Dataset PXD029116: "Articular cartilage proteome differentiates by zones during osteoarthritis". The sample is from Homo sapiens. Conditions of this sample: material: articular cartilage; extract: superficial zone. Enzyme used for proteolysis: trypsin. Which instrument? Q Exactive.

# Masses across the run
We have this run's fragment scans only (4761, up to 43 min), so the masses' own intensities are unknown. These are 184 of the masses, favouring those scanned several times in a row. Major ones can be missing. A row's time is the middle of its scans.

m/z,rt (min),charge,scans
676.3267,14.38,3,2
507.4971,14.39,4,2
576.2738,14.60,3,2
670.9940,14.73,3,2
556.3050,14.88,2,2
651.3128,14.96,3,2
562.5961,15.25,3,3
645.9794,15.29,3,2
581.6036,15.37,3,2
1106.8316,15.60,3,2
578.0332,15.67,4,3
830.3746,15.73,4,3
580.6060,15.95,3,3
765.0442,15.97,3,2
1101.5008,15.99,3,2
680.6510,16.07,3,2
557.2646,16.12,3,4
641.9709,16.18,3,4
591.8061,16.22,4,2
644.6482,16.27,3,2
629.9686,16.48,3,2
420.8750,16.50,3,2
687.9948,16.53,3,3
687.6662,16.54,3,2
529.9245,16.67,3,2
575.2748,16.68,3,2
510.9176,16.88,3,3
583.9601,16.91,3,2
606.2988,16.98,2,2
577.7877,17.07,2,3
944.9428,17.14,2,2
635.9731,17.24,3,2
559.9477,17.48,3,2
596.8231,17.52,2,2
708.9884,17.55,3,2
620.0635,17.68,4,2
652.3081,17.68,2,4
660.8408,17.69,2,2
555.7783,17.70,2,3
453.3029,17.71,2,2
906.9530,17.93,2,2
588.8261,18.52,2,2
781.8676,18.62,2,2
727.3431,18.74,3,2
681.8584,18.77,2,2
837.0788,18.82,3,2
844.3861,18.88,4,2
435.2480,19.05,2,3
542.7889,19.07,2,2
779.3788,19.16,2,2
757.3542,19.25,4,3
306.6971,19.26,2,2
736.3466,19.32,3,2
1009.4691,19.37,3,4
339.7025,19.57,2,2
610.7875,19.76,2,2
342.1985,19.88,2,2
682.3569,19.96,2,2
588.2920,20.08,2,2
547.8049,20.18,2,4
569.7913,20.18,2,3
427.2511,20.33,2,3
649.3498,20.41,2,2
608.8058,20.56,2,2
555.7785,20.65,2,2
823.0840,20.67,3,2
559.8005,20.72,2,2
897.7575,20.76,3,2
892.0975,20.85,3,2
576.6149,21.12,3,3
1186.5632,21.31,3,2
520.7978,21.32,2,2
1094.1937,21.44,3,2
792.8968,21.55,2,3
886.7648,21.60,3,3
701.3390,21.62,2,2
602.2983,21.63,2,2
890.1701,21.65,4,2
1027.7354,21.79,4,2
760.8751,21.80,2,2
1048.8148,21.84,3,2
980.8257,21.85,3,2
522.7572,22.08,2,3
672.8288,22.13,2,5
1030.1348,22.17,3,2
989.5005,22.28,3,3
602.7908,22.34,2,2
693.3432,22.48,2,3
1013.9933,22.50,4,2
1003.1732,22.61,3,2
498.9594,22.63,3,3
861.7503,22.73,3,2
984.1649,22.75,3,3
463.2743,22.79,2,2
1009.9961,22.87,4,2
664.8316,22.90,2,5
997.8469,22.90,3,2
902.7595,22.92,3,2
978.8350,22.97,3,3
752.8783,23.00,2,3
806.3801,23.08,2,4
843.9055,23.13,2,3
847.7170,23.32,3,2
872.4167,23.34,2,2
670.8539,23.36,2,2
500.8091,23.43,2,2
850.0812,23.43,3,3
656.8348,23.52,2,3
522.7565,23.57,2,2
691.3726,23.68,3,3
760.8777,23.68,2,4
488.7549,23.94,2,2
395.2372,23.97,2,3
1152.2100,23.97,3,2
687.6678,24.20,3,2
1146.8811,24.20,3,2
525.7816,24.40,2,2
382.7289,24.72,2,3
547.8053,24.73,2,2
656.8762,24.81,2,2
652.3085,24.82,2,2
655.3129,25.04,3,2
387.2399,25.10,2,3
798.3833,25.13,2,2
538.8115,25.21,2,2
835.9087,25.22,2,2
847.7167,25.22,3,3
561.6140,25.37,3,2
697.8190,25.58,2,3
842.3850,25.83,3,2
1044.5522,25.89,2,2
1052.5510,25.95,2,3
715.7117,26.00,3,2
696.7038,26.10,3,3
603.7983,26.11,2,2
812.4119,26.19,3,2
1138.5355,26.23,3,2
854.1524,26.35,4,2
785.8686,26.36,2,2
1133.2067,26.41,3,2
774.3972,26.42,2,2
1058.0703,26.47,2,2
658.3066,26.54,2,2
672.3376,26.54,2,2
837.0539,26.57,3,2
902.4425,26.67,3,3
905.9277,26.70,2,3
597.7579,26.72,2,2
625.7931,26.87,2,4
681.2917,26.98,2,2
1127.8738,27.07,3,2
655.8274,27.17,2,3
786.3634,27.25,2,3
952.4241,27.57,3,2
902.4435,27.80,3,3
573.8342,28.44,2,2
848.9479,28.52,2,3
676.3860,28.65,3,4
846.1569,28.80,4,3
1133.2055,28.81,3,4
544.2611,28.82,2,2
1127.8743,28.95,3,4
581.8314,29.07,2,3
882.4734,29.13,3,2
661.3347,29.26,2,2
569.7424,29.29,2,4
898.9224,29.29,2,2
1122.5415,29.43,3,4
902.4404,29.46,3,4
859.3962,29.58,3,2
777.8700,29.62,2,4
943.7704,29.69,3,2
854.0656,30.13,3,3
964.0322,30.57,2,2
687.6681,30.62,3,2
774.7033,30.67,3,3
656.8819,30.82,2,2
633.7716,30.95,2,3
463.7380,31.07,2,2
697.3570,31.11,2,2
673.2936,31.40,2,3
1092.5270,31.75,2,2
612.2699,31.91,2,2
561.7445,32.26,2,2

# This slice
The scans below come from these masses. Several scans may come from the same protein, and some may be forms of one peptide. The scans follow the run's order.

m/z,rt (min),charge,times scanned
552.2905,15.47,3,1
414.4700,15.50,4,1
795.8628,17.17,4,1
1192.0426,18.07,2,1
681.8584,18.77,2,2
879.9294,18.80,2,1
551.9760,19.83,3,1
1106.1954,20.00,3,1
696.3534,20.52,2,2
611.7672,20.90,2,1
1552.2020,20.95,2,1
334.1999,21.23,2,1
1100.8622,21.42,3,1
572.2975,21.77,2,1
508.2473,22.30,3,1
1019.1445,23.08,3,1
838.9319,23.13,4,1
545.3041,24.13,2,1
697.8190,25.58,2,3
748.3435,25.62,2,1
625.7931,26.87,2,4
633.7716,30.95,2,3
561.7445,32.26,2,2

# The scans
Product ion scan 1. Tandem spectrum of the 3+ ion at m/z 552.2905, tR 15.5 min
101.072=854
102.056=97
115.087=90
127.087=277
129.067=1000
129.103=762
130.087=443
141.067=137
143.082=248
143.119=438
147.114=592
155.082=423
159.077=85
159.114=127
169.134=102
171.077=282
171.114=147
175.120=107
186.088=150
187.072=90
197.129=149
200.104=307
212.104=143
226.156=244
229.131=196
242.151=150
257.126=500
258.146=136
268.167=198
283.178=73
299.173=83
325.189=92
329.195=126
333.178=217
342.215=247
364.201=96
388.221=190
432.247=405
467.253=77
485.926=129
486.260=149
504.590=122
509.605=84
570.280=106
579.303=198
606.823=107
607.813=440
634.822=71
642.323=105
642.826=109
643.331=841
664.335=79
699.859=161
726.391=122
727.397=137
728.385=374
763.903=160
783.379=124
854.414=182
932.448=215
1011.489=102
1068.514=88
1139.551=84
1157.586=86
Peak identities: y1 147.114, y3 333.178, y4 432.247, y9 932.448, y11++ 579.303, y12++ 607.813, y13++ 643.331, y15++ 728.385, y15+++ 485.926, y16++ 763.903, y16+++ 509.605, b2 129.067, b3 200.104, b4 257.126, y1-H2O 129.103, y1-NH3 130.087, y2-H2O 258.146, y13-NH3++ 634.822, a2 101.072, a4 229.131, internal AA-CO 115.087, internal GP-CO 127.087, internal AA 143.082, internal GI-CO 143.119, internal GP 155.082, internal GE-CO 159.077, internal GI 171.114, internal GE 187.072, internal PK 226.156, internal AGI 242.151, internal GPK 283.178, internal GIAG 299.173, immonium E 102.056, y15+++ iso1 486.260
Best hit: GAAGIAGPKGDRGDVGEK, 99%

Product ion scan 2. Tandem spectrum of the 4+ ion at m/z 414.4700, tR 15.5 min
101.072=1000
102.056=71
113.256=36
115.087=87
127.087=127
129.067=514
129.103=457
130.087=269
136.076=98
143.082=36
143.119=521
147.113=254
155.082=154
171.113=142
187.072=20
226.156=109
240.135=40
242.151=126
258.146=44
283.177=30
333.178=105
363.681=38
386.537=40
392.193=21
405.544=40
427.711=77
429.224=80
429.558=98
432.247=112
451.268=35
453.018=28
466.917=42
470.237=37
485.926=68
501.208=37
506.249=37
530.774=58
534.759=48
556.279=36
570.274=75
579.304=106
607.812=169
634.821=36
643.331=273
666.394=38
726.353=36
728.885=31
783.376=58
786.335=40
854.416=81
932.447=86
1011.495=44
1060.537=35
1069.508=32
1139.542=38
The same neutral mass as scan 1, at another charge and at about the same time. Recurring here: scan 1's y1, y3, y4, y9, y11++, y12++, y13++ and y15+++.
Peak identities: y1 147.113, y3 333.178, y4 432.247, y9 932.447, y10 1060.537, y10++ 530.774, y11++ 579.304, y11+++ 386.537, y12++ 607.812, y12+++ 405.544, y13++ 643.331, y13+++ 429.224, y14+++ 466.917, y15+++ 485.926, b2 129.067, y1-H2O 129.103, y1-NH3 130.087, y2-H2O 258.146, y13-NH3++ 634.821, a2 101.072, internal AA-CO 115.087, internal GP-CO 127.087, internal AA 143.082, internal GI-CO 143.119, internal GP 155.082, internal GI 171.113, internal GE 187.072, internal PK 226.156, internal AGI 242.151, internal GPK 283.177, immonium E 102.056, y13+++ iso1 429.558
Best hit: GAAGIAGPKGDRGDVGEK, 99%

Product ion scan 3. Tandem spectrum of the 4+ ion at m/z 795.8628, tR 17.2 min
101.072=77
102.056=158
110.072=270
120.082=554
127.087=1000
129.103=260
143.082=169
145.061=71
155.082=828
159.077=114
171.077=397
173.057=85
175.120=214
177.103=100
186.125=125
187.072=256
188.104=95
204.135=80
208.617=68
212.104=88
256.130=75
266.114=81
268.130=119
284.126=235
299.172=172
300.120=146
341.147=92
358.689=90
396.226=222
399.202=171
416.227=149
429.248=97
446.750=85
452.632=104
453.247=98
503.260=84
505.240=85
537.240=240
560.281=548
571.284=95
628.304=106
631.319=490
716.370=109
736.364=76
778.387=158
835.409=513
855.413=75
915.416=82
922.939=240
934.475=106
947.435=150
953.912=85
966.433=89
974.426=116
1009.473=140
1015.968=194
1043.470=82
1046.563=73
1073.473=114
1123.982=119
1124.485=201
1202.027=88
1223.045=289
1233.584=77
Peak identities: y1 175.120, y4 416.227, y4++ 208.617, y5 503.260, y6 560.281, y7 631.319, y8 778.387, y9 835.409, y10 934.475, y13 1233.584, y19++ 922.939, y21++ 1015.968, y25++ 1223.045, y29+++ 947.435, b2 155.082, b3 284.126, b4 341.147, b8 736.364, b20++ 974.426, b23++ 1123.982, b25++ 1202.027, y4-NH3 399.202, b3-H2O 266.114, a2 127.087, a3 256.130, internal P[Oxidation]G-CO 143.082, internal GS 145.061, internal EG-CO 159.077, internal P[Oxidation]G 171.077, internal DG 173.057, internal GK 186.125, internal EG 187.072, internal GPP[Oxidation] 268.130, internal P[Oxidation]GK 299.172, internal P[Oxidation]GE 300.120, internal PP[Oxidation]GK 396.226, immonium E 102.056, immonium F 120.082, b23++ iso1 1124.485
Best hit: GPEGPP[Oxidation]GKP[Oxidation]GEDGEP[Oxidation]GRNGNP[Oxidation]GEVGFAGSP[Oxidation]GAR, 65%

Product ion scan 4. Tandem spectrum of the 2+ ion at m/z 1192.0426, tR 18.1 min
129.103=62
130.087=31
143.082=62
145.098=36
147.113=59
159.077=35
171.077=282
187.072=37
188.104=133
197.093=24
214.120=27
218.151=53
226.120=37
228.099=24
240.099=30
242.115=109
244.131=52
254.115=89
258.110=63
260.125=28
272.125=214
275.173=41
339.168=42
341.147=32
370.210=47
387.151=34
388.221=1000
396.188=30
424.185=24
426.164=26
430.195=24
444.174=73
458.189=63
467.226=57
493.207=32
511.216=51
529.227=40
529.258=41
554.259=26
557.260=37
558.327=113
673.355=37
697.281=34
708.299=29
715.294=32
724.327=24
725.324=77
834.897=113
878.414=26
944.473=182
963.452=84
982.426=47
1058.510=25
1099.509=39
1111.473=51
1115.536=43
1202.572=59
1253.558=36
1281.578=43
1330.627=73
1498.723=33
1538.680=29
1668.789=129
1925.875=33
Peak identities: y1 147.113, y2 218.151, y3 275.173, y4 388.221, y6 558.327, y7 673.355, y10 944.473, y11 1058.510, y12 1115.536, y13 1202.572, y15 1330.627, y17 1498.723, y19 1668.789, y19++ 834.897, y20++ 878.414, y22++ 963.452, b2 187.072, b5 458.189, b8 715.294, y1-H2O 129.103, y1-NH3 130.087, y4-H2O 370.210, b8-H2O 697.281, a2 159.077, a3 272.125, a5 430.195, internal P[Oxidation]G-CO 143.082, internal P[Oxidation]G 171.077, internal GPA 226.120, internal NP[Oxidation] 228.099, internal P[Oxidation]GS-H2O 240.099, internal P[Oxidation]GA 242.115, internal P[Oxidation]GS 258.110, internal P[Oxidation]GPA 339.168, internal P[Oxidation]GTD 387.151, internal P[Oxidation]GPAG 396.188, internal P[Oxidation]GTDG 444.174, internal P[Oxidation]GPAGA 467.226, internal P[Oxidation]GTP[Oxidation]GS 529.227, internal P[Oxidation]GTDGI 557.260
Best hit: GEP[Oxidation]GTP[Oxidation]GSP[Oxidation]GPAGASGNP[Oxidation]GTDGIP[Oxidation]GAK, 55%

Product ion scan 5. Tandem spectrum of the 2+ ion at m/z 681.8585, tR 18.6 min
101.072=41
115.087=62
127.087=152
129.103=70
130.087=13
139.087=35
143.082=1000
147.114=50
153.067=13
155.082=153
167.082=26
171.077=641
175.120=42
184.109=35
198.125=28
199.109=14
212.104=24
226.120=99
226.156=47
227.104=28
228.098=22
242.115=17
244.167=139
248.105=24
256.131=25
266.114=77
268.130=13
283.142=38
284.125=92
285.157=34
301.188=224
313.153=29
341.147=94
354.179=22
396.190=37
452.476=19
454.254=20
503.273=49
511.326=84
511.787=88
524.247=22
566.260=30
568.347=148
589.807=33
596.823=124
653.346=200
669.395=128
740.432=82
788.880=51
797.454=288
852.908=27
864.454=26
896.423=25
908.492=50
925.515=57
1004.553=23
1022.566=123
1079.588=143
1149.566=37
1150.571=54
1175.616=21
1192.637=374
Peak identities: y1 147.114, y2 244.167, y3 301.188, y5 511.326, y6 568.347, y7 669.395, y8 740.432, y9 797.454, y10 925.515, y11 1022.566, y11++ 511.787, y12 1079.588, y13 1192.637, y13++ 596.823, y14++ 653.346, b2 171.077, b3 284.125, b4 341.147, b6 566.260, y1-H2O 129.103, y1-NH3 130.087, y2-H2O 226.156, y10-NH3 908.492, y10-H2O++ 454.254, y11-H2O 1004.553, y11-NH3++ 503.273, y13-NH3 1175.616, b2-H2O 153.067, b3-H2O 266.114, a2 143.082, a3 256.131, a4 313.153, internal GP-CO 127.087, internal GP 155.082, internal PQ-CO 198.125, internal P[Oxidation]P[Oxidation]-CO 199.109, internal PQ 226.120, internal P[Oxidation]P[Oxidation] 227.104, internal P[Oxidation]GP 268.130, internal GPQ 283.142, internal PQGA 354.179, internal P[Oxidation]GPQ 396.190, internal P[Oxidation]GPQGA 524.247, immonium Q 101.072
Best hit: GP[Oxidation]P[Oxidation]GPQGATGPLGPK, 90%

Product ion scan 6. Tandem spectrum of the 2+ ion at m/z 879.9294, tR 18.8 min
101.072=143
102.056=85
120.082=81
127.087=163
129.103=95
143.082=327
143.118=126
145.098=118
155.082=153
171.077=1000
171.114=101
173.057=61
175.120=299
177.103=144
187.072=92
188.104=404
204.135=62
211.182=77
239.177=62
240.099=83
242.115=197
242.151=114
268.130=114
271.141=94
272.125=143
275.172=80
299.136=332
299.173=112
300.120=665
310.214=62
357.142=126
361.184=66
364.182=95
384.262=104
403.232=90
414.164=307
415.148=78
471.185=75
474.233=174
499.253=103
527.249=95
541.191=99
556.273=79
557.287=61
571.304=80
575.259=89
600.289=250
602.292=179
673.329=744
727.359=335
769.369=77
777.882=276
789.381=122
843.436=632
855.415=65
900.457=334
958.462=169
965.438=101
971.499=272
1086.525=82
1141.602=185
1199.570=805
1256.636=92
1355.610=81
Peak identities: y1 175.120, y3 361.184, y4 474.233, y6 602.292, y8 843.436, y9 900.457, y10 971.499, y12 1141.602, y12++ 571.304, y13 1256.636, y16++ 777.882, y16-NH3++ 769.369, a2 177.103, internal AGP[Oxidation] 242.115, internal GLA 242.151, internal P[Oxidation]GQ 299.136, internal GP[Oxidation]K 299.173, internal P[Oxidation]GE 300.120, internal P[Oxidation]GQD 414.164, internal P[Oxidation]GQDG 471.185, immonium Q 101.072, immonium E 102.056, immonium F 120.082
Best hit: GFP[Oxidation]GQDGLAGP[Oxidation]KGAP[Oxidation]GER, 70%

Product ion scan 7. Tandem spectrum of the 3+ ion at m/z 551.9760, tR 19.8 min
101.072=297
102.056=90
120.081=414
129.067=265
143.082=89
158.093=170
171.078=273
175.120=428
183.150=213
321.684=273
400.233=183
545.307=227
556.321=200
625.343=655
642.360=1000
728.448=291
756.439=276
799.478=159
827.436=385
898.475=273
Peak identities: y1 175.120, y4 545.307, y5 642.360, y5++ 321.684, y7 827.436, y8 898.475, b4 400.233, b6 556.321, b8 756.439, y1-NH3 158.093, b7-H2O 625.343, a8 728.448, internal AG 129.067, internal AA 143.082, immonium Q 101.072, immonium E 102.056
Best hit: RAATVGSLAGQPLQER, 90%

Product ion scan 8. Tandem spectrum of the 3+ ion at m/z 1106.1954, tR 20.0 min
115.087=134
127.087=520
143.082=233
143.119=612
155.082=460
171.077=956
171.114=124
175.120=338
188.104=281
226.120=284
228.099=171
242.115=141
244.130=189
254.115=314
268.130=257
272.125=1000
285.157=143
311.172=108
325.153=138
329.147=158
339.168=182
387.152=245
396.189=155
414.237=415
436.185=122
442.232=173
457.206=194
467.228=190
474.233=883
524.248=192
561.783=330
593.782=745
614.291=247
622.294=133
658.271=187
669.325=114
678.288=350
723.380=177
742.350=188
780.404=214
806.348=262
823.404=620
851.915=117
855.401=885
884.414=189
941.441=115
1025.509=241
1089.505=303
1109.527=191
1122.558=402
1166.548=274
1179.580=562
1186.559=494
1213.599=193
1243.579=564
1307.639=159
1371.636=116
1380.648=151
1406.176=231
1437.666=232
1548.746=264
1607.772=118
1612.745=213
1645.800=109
Peak identities: y1 175.120, y4 474.233, y6 678.288, y7 806.348, y10 1089.505, y11 1186.559, y11++ 593.782, y12 1243.579, y12++ 622.294, y13 1371.636, y16 1612.745, y17++ 855.401, b2 171.114, b5 442.232, b19 1607.772, y4-NH3 457.206, y6-CH4SO 614.291, y7-CH4SO 742.350, y10-CH4SO 1025.509, y11-CH4SO 1122.558, y11-CH4SO++ 561.783, y12-CH4SO 1179.580, y16-CH4SO 1548.746, y17-CH4SO 1645.800, y17-CH4SO++ 823.404, b15-H2O 1307.639, a2 143.119, a5 414.237, internal GPA 226.120, internal SGP 242.115, internal P[Oxidation]GT-H2O 254.115, internal GPP[Oxidation] 268.130, internal P[Oxidation]GT 272.125, internal GPP[Oxidation]G 325.153, internal GTP[Oxidation]G 329.147, internal AGPP[Oxidation] 339.168, internal P[Oxidation]GTD 387.152, internal QGPP[Oxidation] 396.189, internal PP[Oxidation]GAQ 467.228, internal PP[Oxidation]GAQG 524.248
Best hit: GLP[Oxidation]GTP[Oxidation]GTDGPKGASGPAGPP[Oxidation]GAQGPP[Oxidation]GLQGM[Oxidation]P[Oxidation]GER, 35%

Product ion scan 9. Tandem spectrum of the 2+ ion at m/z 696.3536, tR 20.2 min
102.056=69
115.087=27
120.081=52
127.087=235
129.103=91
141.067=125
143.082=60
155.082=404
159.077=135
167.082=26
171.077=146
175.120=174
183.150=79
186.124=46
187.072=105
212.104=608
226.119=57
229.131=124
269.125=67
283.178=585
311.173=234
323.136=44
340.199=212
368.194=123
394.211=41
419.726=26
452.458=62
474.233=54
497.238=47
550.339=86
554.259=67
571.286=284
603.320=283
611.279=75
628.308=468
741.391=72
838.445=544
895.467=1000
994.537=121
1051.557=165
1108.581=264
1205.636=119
Peak identities: y1 175.120, y4 474.233, y5 571.286, y6 628.308, y7 741.391, y8 838.445, y8++ 419.726, y9 895.467, y10 994.537, y11 1051.557, y12 1108.581, y13 1205.636, y13++ 603.320, b2 187.072, b6 497.238, b7 554.259, y6-NH3 611.279, b4-H2O 323.136, a2 159.077, internal PG-CO 127.087, internal P[Oxidation]G-CO 143.082, internal PG 155.082, internal P[Oxidation]G 171.077, internal PGG 212.104, internal PGGV 311.173, internal PGGVG 368.194, immonium E 102.056
Best hit: GEPGGVGPIGPP[Oxidation]GER, 70%

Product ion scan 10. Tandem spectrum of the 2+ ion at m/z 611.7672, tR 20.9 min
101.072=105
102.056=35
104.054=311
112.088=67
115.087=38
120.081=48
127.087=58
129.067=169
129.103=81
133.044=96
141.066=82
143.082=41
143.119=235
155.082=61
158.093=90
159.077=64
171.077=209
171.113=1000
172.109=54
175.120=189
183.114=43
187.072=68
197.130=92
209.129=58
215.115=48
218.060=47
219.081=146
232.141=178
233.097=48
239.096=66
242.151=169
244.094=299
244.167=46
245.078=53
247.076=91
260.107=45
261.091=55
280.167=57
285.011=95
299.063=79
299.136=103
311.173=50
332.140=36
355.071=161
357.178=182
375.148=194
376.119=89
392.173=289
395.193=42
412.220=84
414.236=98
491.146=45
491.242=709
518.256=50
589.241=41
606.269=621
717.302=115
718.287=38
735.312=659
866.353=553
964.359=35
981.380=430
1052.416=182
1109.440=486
Peak identities: y1 175.120, y2 232.141, y3 392.173, y4 491.242, y5 606.269, y6 735.312, y7 866.353, y8 981.380, y9 1052.416, y10 1109.440, b2 171.113, b3 242.151, b4 357.178, y1-NH3 158.093, y2-NH3 215.115, y3-NH3 375.148, y5-NH3 589.241, y6-H2O 717.302, y6-NH3 718.287, y8-NH3 964.359, a2 143.119, internal GA-CO 101.072, internal GA 129.067, internal AD-CO 159.077, internal AD 187.072, internal C[Carbamidomethyl]G 218.060, internal DM-CO 219.081, internal ME-CO 233.097, internal GAD 244.094, internal ED 245.078, internal DM 247.076, internal VC[Carbamidomethyl] 260.107, internal ME 261.091, internal DME 376.119, internal DMED 491.146, immonium E 102.056, immonium M 104.054, immonium R-NH3 112.088, immonium C(cam) 133.044
Best hit: LGADMEDVC[Carbamidomethyl]GR, 99%

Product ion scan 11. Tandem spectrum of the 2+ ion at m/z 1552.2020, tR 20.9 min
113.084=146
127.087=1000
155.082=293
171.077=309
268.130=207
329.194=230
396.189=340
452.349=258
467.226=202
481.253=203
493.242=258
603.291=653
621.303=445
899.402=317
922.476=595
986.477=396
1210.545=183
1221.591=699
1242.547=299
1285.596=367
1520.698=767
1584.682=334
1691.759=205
Peak identities: y3 329.194, y10 986.477, y13 1285.596, b2 155.082, b3 268.130, b6 493.242, b8 621.303, y10-CH4SO 922.476, y13-CH4SO 1221.591, y16-CH4SO 1520.698, y18-CH4SO 1691.759, b8-H2O 603.291, a2 127.087, internal P[Oxidation]G 171.077, internal P[Oxidation]GPQ 396.189, internal P[Oxidation]GPAGA 467.226
Best hit: GPP[Oxidation]GPAGAP[Oxidation]GPQGFQGNP[Oxidation]GEP[Oxidation]GEP[Oxidation]GVSGPM[Oxidation]GPR, 35%

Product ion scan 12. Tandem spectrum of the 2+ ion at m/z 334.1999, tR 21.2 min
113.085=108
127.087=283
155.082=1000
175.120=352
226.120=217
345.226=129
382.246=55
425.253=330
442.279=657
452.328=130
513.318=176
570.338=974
Peak identities: y1 175.120, y3 345.226, y4 442.279, y5 513.318, y6 570.338, b2 155.082, b3 226.120, y4-NH3 425.253, a2 127.087
Best hit: PGAPGLR, 99%

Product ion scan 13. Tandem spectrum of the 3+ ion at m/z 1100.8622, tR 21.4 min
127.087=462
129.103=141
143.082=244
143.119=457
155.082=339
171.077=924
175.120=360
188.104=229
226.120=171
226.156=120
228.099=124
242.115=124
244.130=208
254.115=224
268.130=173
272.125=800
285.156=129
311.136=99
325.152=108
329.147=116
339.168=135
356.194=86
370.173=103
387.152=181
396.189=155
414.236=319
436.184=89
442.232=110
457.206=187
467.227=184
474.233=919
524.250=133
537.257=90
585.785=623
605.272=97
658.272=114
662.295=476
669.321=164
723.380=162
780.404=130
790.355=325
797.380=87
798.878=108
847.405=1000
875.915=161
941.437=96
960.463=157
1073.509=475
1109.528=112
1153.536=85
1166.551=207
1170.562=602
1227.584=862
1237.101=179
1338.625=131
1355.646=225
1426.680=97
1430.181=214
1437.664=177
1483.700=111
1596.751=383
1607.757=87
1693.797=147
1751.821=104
Peak identities: y1 175.120, y4 474.233, y5 605.272, y6 662.295, y7 790.355, y9 960.463, y10 1073.509, y10++ 537.257, y11 1170.562, y11++ 585.785, y12 1227.584, y13 1355.646, y14 1426.680, y15 1483.700, y16 1596.751, y16++ 798.878, y17 1693.797, y17++ 847.405, y18++ 875.915, y27++ 1237.101, y31++ 1430.181, b5 442.232, y4-NH3 457.206, y11-NH3 1153.536, y13-NH3 1338.625, y13-H2O++ 669.321, a2 143.119, a5 414.236, internal GP-CO 127.087, internal P[Oxidation]G-CO 143.082, internal GP 155.082, internal P[Oxidation]G 171.077, internal GPA 226.120, internal PK 226.156, internal SGP 242.115, internal P[Oxidation]GT-H2O 254.115, internal GPP[Oxidation] 268.130, internal P[Oxidation]GT 272.125, internal GPP[Oxidation]G 325.152, internal GTP[Oxidation]G 329.147, internal AGPP[Oxidation] 339.168, internal GLQG 356.194, internal P[Oxidation]GAQ 370.173, internal P[Oxidation]GTD 387.152, internal QGPP[Oxidation] 396.189, internal PP[Oxidation]GAQ 467.227, internal PP[Oxidation]GAQG 524.250
Best hit: GLP[Oxidation]GTP[Oxidation]GTDGPKGASGPAGPP[Oxidation]GAQGPP[Oxidation]GLQGMP[Oxidation]GER, 35%

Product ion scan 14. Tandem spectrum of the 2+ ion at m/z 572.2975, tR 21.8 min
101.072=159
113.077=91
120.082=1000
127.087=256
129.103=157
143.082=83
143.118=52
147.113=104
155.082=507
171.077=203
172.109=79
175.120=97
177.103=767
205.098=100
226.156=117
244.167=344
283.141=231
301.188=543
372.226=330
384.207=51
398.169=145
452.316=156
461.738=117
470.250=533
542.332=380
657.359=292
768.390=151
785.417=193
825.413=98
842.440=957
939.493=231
Peak identities: y1 147.113, y2 244.167, y3 301.188, y4 372.226, y6 542.332, y7 657.359, y8 785.417, y9 842.440, y10 939.493, y10++ 470.250, b2 205.098, y1-H2O 129.103, y2-H2O 226.156, y8-NH3 768.390, y8-H2O++ 384.207, y9-NH3 825.413, y10-NH3++ 461.738, a2 177.103, internal PG-CO 127.087, internal PG 155.082, internal PGQ 283.141, internal PGQD 398.169, immonium Q 101.072, immonium F 120.082
Best hit: GFPGQDGLAGPK, 99%

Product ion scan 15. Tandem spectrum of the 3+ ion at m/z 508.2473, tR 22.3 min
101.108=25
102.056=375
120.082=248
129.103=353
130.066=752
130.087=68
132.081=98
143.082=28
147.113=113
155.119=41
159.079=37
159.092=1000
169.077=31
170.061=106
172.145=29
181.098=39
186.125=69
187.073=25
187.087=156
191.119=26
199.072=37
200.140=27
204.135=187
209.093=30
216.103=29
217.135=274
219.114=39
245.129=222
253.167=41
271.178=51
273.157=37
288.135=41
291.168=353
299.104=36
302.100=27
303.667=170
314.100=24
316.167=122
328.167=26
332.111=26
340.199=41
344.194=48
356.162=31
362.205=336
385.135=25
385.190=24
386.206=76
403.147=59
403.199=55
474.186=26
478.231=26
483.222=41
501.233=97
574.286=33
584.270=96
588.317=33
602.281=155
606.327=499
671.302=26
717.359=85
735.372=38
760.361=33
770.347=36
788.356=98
Peak identities: y1 147.113, y2 204.135, y3 291.168, y4 362.205, y6 606.327, y6++ 303.667, y7 735.372, b2 200.140, b3 271.178, b4 386.206, b5 501.233, b6 602.281, b7 788.356, y1-H2O 129.103, y1-NH3 130.087, y2-H2O 186.125, y3-H2O 273.157, y4-H2O 344.194, y6-H2O 588.317, y7-H2O 717.359, b3-H2O 253.167, b5-H2O 483.222, b6-H2O 584.270, b7-H2O 770.347, a1 101.108, a2 172.145, a6 574.286, a7 760.361, internal AA 143.082, internal AS 159.079, internal AD 187.073, internal FA-CO 191.119, internal PF-CO 217.135, internal FA 219.114, internal PF 245.129, internal TW 288.135, internal ADD 302.100, internal DDT-H2O 314.100, internal PFA 316.167, internal DDT 332.111, internal ADDT 403.147, internal PFAS 403.199, immonium E 102.056, immonium F 120.082, immonium W 159.092
Best hit: KAADDTWEPFASGK, 99%

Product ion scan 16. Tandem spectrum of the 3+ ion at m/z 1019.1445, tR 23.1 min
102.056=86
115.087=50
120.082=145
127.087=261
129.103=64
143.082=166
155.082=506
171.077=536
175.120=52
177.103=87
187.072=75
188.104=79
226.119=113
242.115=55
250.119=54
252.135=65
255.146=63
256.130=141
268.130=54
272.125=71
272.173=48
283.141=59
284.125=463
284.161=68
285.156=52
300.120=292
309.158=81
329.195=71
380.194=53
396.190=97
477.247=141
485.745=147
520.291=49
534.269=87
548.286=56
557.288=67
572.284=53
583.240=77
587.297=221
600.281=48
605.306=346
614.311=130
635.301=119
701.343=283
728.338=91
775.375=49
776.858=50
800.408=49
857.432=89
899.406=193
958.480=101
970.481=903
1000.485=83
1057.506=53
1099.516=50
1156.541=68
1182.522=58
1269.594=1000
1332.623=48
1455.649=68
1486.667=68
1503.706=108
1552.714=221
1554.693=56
Peak identities: y1 175.120, y2 272.173, y3 329.195, y5 557.288, y6 614.311, y7 701.343, y8 800.408, y9 857.432, y10 970.481, y10++ 485.745, y11 1099.516, y12 1156.541, y13 1269.594, y13++ 635.301, y15 1455.649, y15++ 728.338, y16 1552.714, y16++ 776.858, b2 155.082, b3 252.135, b4 309.158, b6 477.247, b7 534.269, b8 605.306, b10 775.375, b12 1000.485, b13 1057.506, b17 1503.706, y2-NH3 255.146, b8-H2O 587.297, b17-NH3 1486.667, a2 127.087, internal P[Oxidation]G-CO 143.082, internal P[Oxidation]G 171.077, internal GE 187.072, internal PQ 226.119, internal GAP[Oxidation] 242.115, internal P[Oxidation]GP 268.130, internal GPQ 283.141, internal PGE 284.125, internal GEP[Oxidation] 300.120, internal PGPAG 380.194, internal P[Oxidation]GPQ 396.190, internal PGEP[Oxidation]GE 583.240, internal P[Oxidation]GPQGF 600.281, immonium E 102.056, immonium F 120.082
Best hit: GPPGPAGAP[Oxidation]GPQGFQGNPGEP[Oxidation]GEP[Oxidation]GVSGPMGPR, 75%

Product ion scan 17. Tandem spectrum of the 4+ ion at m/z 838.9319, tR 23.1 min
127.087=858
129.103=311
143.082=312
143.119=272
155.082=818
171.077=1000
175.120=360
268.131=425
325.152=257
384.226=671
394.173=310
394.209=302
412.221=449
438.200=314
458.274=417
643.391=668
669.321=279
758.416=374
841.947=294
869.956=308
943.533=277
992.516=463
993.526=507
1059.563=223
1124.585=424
Peak identities: y1 175.120, y4 458.274, y6 643.391, y7 758.416, y9 943.533, y18++ 869.956, b2 155.082, b5 412.221, b8 669.321, b5-H2O 394.209, a2 127.087, a5 384.226, internal P[Oxidation]G-CO 143.082, internal P[Oxidation]G 171.077, internal P[Oxidation]GP 268.131, internal GPP[Oxidation]G 325.152, internal P[Oxidation]GPP[Oxidation]G 438.200
Best hit: GPSGLP[Oxidation]GSP[Oxidation]GPP[Oxidation]GPP[Oxidation]GIQGPAGLDGLDGKDGKP[Oxidation]GLR, 25%

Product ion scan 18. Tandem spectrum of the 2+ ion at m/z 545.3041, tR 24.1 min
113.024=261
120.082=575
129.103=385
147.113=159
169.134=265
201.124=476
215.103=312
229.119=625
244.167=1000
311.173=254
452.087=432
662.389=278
Peak identities: y1 147.113, y2 244.167, y6 662.389, b2 229.119, y1-H2O 129.103, a2 201.124, immonium F 120.082
Best hit: LDAQASFLPK, 90%

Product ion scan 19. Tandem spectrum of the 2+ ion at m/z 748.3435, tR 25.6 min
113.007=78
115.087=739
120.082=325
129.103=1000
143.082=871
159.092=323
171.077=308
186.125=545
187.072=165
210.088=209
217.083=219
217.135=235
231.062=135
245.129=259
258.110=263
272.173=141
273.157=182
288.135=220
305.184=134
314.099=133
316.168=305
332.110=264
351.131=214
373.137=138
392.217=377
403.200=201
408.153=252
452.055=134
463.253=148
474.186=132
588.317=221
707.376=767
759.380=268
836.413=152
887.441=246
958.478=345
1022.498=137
Peak identities: y3 305.184, y4 392.217, y5 463.253, y7 707.376, y8 836.413, y9 1022.498, b2 143.082, b3 258.110, b4 373.137, b5 474.186, a2 115.087, internal GK 186.125, internal AD 187.072, internal DT 217.083, internal PF-CO 217.135, internal DD 231.062, internal PF 245.129, internal SGK 273.157, internal TW 288.135, internal DDT-H2O 314.099, internal PFA 316.168, internal DDT 332.110, internal PFAS 403.200, internal PFASGK 588.317, immonium F 120.082, immonium W 159.092
Best hit: AADDTWEPFASGKT, 99%

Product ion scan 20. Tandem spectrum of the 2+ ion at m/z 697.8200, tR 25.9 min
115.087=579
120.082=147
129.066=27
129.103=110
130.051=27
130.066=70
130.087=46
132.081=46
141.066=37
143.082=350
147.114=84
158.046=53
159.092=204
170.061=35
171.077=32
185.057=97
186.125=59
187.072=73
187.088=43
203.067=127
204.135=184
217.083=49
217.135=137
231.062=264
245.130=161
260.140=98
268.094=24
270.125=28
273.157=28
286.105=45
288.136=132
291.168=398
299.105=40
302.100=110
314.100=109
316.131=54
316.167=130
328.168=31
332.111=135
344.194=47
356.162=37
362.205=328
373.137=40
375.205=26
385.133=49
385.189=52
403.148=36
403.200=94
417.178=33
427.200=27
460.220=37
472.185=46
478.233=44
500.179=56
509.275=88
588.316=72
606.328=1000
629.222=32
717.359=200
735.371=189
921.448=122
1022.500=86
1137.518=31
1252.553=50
Against scan 19, this peptide measures about 101.05 Da lighter. Recurring here: scan 19's b2 and b4. Moved by the same mass: that scan's y3 to 204.135 (y2 here), y4 to 291.168 (y3 here), y5 to 362.205 (y4 here), y7 to 606.328 (y6 here), y8 to 735.371 (y7 here).
Peak identities: y1 147.114, y2 204.135, y3 291.168, y4 362.205, y5 509.275, y6 606.328, y7 735.371, y8 921.448, y9 1022.500, y10 1137.518, y11 1252.553, b2 143.082, b4 373.137, y1-H2O 129.103, y1-NH3 130.087, y2-H2O 186.125, y3-H2O 273.157, y4-H2O 344.194, y6-H2O 588.316, y7-H2O 717.359, a2 115.087, internal AD 187.072, internal DD-CO 203.067, internal DT 217.083, internal PF-CO 217.135, internal DD 231.062, internal PF 245.130, internal TW-CO 260.140, internal TW-H2O 270.125, internal TW 288.136, internal ADD 302.100, internal DDT-H2O 314.100, internal WE 316.131, internal PFA 316.167, internal DDT 332.111, internal ADDT 403.148, internal PFAS 403.200, internal TWE 417.178, internal PFASG 460.220, immonium F 120.082, immonium W 159.092
Best hit: AADDTWEPFASGK, 99%

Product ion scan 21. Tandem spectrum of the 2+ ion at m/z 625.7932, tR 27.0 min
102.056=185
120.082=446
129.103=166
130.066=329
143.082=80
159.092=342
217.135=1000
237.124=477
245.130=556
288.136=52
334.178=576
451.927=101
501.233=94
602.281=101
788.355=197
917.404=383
Relative to scan 15, this peptide measures about 272.15 Da lighter. Shared peaks include scan 15's b5, b6 and b7. Moved by the same mass: scan 15's y6 to 334.178 (y3 here).
Peak identities: y2 237.124, y3 334.178, b5 501.233, b6 602.281, b7 788.355, b8 917.404, internal AA 143.082, internal PF-CO 217.135, internal PF 245.130, internal TW 288.136, immonium E 102.056, immonium F 120.082, immonium W 159.092
Best hit: KAADDTWEPFA, 99%

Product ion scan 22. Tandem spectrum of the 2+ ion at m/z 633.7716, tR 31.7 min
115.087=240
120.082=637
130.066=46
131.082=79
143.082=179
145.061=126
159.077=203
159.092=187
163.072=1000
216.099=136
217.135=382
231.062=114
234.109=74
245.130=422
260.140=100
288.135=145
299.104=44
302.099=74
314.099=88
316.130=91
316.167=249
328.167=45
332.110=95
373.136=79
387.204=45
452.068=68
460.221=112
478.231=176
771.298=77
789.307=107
Compared with scan 20, this peptide measures about 128.10 Da lighter. Shared peaks include scan 20's b2 and b4. Shifted by that mass: that scan's y3 to 163.072 (y2 here), y4 to 234.109 (y3 here), y6 to 478.231 (y5 here).
Peak identities: y2 163.072, y3 234.109, y5 478.231, b2 143.082, b4 373.136, b7 789.307, y2-H2O 145.061, y3-H2O 216.099, y5-H2O 460.221, b7-H2O 771.298, a2 115.087, internal AS-CO 131.082, internal AS 159.077, internal PF-CO 217.135, internal DD 231.062, internal PF 245.130, internal TW-CO 260.140, internal TW 288.135, internal ADD 302.099, internal DDT-H2O 314.099, internal WE 316.130, internal PFA 316.167, internal DDT 332.110, immonium F 120.082, immonium W 159.092
Best hit: AADDTWEPFASG, 90%

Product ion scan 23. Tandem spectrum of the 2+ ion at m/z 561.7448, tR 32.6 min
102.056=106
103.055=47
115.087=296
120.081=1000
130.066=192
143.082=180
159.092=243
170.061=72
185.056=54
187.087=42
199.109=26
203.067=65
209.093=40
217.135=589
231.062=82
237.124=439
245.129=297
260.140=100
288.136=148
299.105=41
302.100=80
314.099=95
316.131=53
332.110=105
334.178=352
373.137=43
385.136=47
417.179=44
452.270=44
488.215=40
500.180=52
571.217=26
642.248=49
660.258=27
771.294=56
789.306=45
Compared with scan 21, this peptide measures about 128.10 Da lighter. Shared peaks include that scan's y2 and y3. Moved by the same mass: that scan's b5 to 373.137 (b4 here), b8 to 789.306 (b7 here).
Peak identities: y2 237.124, y3 334.178, b2 143.082, b4 373.137, b7 789.306, b6-H2O 642.248, b7-H2O 771.294, a2 115.087, internal DD-CO 203.067, internal PF-CO 217.135, internal DD 231.062, internal PF 245.129, internal TW-CO 260.140, internal TW 288.136, internal ADD 302.100, internal DDT-H2O 314.099, internal WE 316.131, internal DDT 332.110, internal TWE 417.179, immonium E 102.056, immonium F 120.081, immonium W 159.092
Best hit: AADDTWEPFA, 99%

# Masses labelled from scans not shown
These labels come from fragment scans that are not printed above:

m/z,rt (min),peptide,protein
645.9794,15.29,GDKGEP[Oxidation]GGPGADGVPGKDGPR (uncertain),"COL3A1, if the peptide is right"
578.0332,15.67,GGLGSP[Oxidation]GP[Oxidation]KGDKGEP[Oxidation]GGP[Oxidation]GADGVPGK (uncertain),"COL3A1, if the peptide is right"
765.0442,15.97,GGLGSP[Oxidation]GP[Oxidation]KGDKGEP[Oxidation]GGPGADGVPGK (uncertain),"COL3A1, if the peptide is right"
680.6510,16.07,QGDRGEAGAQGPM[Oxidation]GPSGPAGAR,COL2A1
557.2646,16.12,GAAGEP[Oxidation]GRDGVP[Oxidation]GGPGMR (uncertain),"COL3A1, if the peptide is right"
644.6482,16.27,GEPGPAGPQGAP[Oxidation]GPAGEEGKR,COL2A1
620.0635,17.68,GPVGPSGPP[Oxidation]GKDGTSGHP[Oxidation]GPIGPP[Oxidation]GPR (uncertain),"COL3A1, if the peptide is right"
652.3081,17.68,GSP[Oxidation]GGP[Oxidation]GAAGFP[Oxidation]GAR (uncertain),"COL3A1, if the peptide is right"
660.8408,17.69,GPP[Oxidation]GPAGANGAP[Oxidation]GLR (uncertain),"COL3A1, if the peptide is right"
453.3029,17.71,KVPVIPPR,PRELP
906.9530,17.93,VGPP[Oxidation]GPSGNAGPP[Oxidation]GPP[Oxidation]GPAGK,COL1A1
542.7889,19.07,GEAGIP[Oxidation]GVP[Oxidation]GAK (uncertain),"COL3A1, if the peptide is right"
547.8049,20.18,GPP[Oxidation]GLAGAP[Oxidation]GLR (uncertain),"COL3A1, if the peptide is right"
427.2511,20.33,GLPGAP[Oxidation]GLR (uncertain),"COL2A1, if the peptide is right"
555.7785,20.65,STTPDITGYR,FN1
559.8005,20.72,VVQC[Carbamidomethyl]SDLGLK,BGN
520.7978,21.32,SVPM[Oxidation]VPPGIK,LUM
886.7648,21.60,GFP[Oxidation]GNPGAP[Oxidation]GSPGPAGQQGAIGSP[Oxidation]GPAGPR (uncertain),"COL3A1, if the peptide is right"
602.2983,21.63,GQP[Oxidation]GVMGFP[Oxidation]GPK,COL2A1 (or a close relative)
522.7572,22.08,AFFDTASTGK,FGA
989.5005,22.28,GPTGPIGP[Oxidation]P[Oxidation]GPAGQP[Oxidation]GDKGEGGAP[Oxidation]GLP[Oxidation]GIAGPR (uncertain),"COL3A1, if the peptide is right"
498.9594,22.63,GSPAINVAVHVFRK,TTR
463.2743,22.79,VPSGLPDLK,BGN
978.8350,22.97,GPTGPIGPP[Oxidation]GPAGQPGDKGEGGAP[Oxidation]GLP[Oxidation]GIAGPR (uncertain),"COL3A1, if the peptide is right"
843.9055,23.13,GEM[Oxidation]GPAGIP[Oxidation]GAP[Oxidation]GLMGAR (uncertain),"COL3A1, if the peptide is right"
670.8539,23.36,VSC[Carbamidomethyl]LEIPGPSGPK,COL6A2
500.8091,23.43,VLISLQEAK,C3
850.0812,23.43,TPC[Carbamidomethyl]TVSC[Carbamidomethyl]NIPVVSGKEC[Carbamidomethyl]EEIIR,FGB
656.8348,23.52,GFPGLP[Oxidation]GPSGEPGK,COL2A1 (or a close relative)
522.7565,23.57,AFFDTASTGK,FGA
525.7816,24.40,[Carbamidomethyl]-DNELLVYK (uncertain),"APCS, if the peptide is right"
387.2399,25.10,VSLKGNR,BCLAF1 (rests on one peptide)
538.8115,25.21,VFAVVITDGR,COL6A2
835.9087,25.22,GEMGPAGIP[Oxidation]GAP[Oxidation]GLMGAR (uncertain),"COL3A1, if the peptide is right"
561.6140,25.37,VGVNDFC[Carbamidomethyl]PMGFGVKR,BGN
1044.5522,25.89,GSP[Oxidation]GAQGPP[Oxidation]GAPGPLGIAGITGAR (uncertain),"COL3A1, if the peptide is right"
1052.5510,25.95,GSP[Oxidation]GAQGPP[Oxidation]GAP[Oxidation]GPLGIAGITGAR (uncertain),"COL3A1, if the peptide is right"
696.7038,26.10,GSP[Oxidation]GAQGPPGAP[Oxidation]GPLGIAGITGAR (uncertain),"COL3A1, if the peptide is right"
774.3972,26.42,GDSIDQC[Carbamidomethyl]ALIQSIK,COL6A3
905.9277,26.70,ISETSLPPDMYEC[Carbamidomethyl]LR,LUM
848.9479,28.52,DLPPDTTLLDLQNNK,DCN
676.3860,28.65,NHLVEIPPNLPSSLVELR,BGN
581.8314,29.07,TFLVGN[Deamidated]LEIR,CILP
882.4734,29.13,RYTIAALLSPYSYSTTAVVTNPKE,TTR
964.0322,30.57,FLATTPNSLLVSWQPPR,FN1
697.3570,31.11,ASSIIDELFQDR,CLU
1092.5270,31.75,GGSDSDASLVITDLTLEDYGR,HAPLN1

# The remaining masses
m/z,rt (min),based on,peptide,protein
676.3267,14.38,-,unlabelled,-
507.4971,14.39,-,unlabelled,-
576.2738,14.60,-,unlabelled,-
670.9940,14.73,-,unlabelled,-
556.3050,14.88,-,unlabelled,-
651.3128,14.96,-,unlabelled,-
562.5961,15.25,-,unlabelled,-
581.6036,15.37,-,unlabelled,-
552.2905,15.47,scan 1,GAAGIAGPKGDRGDVGEK,COL2A1
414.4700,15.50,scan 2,GAAGIAGPKGDRGDVGEK,COL2A1
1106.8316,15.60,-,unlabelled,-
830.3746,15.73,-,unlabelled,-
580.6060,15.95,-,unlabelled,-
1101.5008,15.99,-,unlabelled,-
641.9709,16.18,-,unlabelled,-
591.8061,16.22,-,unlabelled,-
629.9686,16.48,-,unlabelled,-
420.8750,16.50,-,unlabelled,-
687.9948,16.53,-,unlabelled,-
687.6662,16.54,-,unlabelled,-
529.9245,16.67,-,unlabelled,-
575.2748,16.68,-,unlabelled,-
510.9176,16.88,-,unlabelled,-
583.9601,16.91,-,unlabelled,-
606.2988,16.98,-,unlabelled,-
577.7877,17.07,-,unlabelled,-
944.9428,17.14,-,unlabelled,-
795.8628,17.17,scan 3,GPEGPP[Oxidation]GKP[Oxidation]GEDGEP[Oxidation]GRNGNP[Oxidation]GEVGFAGSP[Oxidation]GAR (uncertain),"COL5A2, if the peptide is right"
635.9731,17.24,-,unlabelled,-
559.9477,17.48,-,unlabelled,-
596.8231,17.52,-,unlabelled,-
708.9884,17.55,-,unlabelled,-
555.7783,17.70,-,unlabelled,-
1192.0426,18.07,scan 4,GEP[Oxidation]GTP[Oxidation]GSP[Oxidation]GPAGASGNP[Oxidation]GTDGIP[Oxidation]GAK (uncertain),"COL2A1, if the peptide is right"
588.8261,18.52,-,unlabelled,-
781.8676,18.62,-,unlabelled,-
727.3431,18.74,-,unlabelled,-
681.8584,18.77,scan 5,GP[Oxidation]P[Oxidation]GPQGATGPLGPK,COL2A1
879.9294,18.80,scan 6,GFP[Oxidation]GQDGLAGP[Oxidation]KGAP[Oxidation]GER (uncertain),"COL2A1, if the peptide is right"
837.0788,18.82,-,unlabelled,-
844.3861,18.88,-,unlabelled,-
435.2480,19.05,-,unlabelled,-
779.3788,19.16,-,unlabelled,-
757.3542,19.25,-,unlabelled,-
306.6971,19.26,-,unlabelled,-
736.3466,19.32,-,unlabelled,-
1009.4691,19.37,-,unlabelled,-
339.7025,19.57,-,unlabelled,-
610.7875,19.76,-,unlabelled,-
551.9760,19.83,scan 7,RAATVGSLAGQPLQER,APOE
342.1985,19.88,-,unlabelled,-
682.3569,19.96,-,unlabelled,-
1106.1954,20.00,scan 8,GLP[Oxidation]GTP[Oxidation]GTDGPKGASGPAGPP[Oxidation]GAQGPP[Oxidation]GLQGM[Oxidation]P[Oxidation]GER (only a guess),"COL2A1, if the peptide is right"
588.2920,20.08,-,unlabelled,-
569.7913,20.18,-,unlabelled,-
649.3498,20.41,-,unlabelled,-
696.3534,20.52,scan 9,GEPGGVGPIGPP[Oxidation]GER (uncertain),"COL2A1, if the peptide is right"
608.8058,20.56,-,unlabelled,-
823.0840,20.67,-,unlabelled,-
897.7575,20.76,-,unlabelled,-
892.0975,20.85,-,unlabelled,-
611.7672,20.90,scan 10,LGADMEDVC[Carbamidomethyl]GR,APOE
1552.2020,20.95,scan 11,GPP[Oxidation]GPAGAP[Oxidation]GPQGFQGNP[Oxidation]GEP[Oxidation]GEP[Oxidation]GVSGPM[Oxidation]GPR (only a guess),"COL2A1, if the peptide is right"
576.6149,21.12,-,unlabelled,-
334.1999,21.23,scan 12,PGAPGLR,COL2A1 (or a close relative)
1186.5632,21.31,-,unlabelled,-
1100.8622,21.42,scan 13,GLP[Oxidation]GTP[Oxidation]GTDGPKGASGPAGPP[Oxidation]GAQGPP[Oxidation]GLQGMP[Oxidation]GER (only a guess),"COL2A1, if the peptide is right"
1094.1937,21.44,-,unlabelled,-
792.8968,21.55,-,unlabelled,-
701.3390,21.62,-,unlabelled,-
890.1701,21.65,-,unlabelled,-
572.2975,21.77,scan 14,GFPGQDGLAGPK,COL2A1
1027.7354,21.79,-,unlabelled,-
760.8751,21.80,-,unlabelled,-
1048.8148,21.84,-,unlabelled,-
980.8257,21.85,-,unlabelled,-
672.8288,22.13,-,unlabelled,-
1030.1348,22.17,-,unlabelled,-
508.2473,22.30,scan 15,KAADDTWEPFASGK,TTR
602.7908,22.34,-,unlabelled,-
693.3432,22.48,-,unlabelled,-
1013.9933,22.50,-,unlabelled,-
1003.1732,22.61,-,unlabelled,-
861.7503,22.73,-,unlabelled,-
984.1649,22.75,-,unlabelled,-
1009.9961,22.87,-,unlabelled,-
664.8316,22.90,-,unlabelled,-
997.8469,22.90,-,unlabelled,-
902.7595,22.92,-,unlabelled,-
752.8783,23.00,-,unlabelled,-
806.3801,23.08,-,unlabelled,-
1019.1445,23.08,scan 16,GPPGPAGAP[Oxidation]GPQGFQGNPGEP[Oxidation]GEP[Oxidation]GVSGPMGPR (uncertain),"COL2A1, if the peptide is right"
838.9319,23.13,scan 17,GPSGLP[Oxidation]GSP[Oxidation]GPP[Oxidation]GPP[Oxidation]GIQGPAGLDGLDGKDGKP[Oxidation]GLR (only a guess),"COL16A1, if the peptide is right"
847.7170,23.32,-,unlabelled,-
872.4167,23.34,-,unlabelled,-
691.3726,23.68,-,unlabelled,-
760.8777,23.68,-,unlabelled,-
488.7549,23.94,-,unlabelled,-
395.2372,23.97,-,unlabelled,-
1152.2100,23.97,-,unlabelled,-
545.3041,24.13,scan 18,LDAQASFLPK,ITIH1
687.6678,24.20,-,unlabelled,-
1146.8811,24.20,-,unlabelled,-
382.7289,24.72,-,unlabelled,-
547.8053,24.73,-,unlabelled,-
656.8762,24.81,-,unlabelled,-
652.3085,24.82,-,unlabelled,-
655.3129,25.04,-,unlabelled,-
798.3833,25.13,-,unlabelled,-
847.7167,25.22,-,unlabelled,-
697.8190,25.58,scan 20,AADDTWEPFASGK,TTR
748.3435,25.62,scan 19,AADDTWEPFASGKT,TTR
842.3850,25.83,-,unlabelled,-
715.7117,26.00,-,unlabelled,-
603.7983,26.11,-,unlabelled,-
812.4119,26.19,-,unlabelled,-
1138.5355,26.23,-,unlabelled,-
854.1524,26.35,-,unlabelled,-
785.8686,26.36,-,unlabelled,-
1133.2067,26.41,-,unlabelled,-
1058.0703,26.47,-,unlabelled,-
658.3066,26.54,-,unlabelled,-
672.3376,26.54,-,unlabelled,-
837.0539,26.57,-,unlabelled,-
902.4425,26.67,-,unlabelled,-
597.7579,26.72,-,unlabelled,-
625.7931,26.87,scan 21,KAADDTWEPFA,TTR
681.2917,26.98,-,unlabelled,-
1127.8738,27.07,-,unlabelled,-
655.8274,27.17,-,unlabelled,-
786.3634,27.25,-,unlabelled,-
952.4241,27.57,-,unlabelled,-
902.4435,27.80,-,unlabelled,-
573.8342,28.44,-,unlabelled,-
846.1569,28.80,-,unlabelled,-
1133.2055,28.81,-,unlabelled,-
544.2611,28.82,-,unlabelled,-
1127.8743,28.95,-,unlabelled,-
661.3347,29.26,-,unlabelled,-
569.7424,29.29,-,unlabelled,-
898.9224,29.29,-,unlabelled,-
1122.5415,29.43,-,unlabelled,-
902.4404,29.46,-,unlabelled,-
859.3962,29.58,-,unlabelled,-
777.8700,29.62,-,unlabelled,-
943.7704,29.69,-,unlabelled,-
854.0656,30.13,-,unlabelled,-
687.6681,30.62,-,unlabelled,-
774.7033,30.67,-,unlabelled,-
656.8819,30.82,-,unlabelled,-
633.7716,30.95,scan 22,AADDTWEPFASG,TTR
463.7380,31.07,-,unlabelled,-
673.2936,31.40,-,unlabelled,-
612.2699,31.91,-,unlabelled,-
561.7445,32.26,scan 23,AADDTWEPFA,TTR

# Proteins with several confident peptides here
- Scans 1, 2, 5, 12 and 14: 4 peptides of Collagen alpha-1(II) chain (COL2A1, P02458). These scans cover residues 438-452, 516-527, 623-629 and 756-773 of its 1487 residues. 1 of the peptides could also come from a close relative. Scans 4, 6, 8, 9, 11, 13 and 16 may belong here too.
- Scans 7 and 10: 2 peptides of Apolipoprotein E (APOE, P02649). These scans cover residues 122-132 and 209-224 of its 317 residues.
- Scans 15, 19, 20, 21, 22 and 23: 6 peptides of Transthyretin (TTR, P02766). These scans cover residues 55-69 of its 147 residues.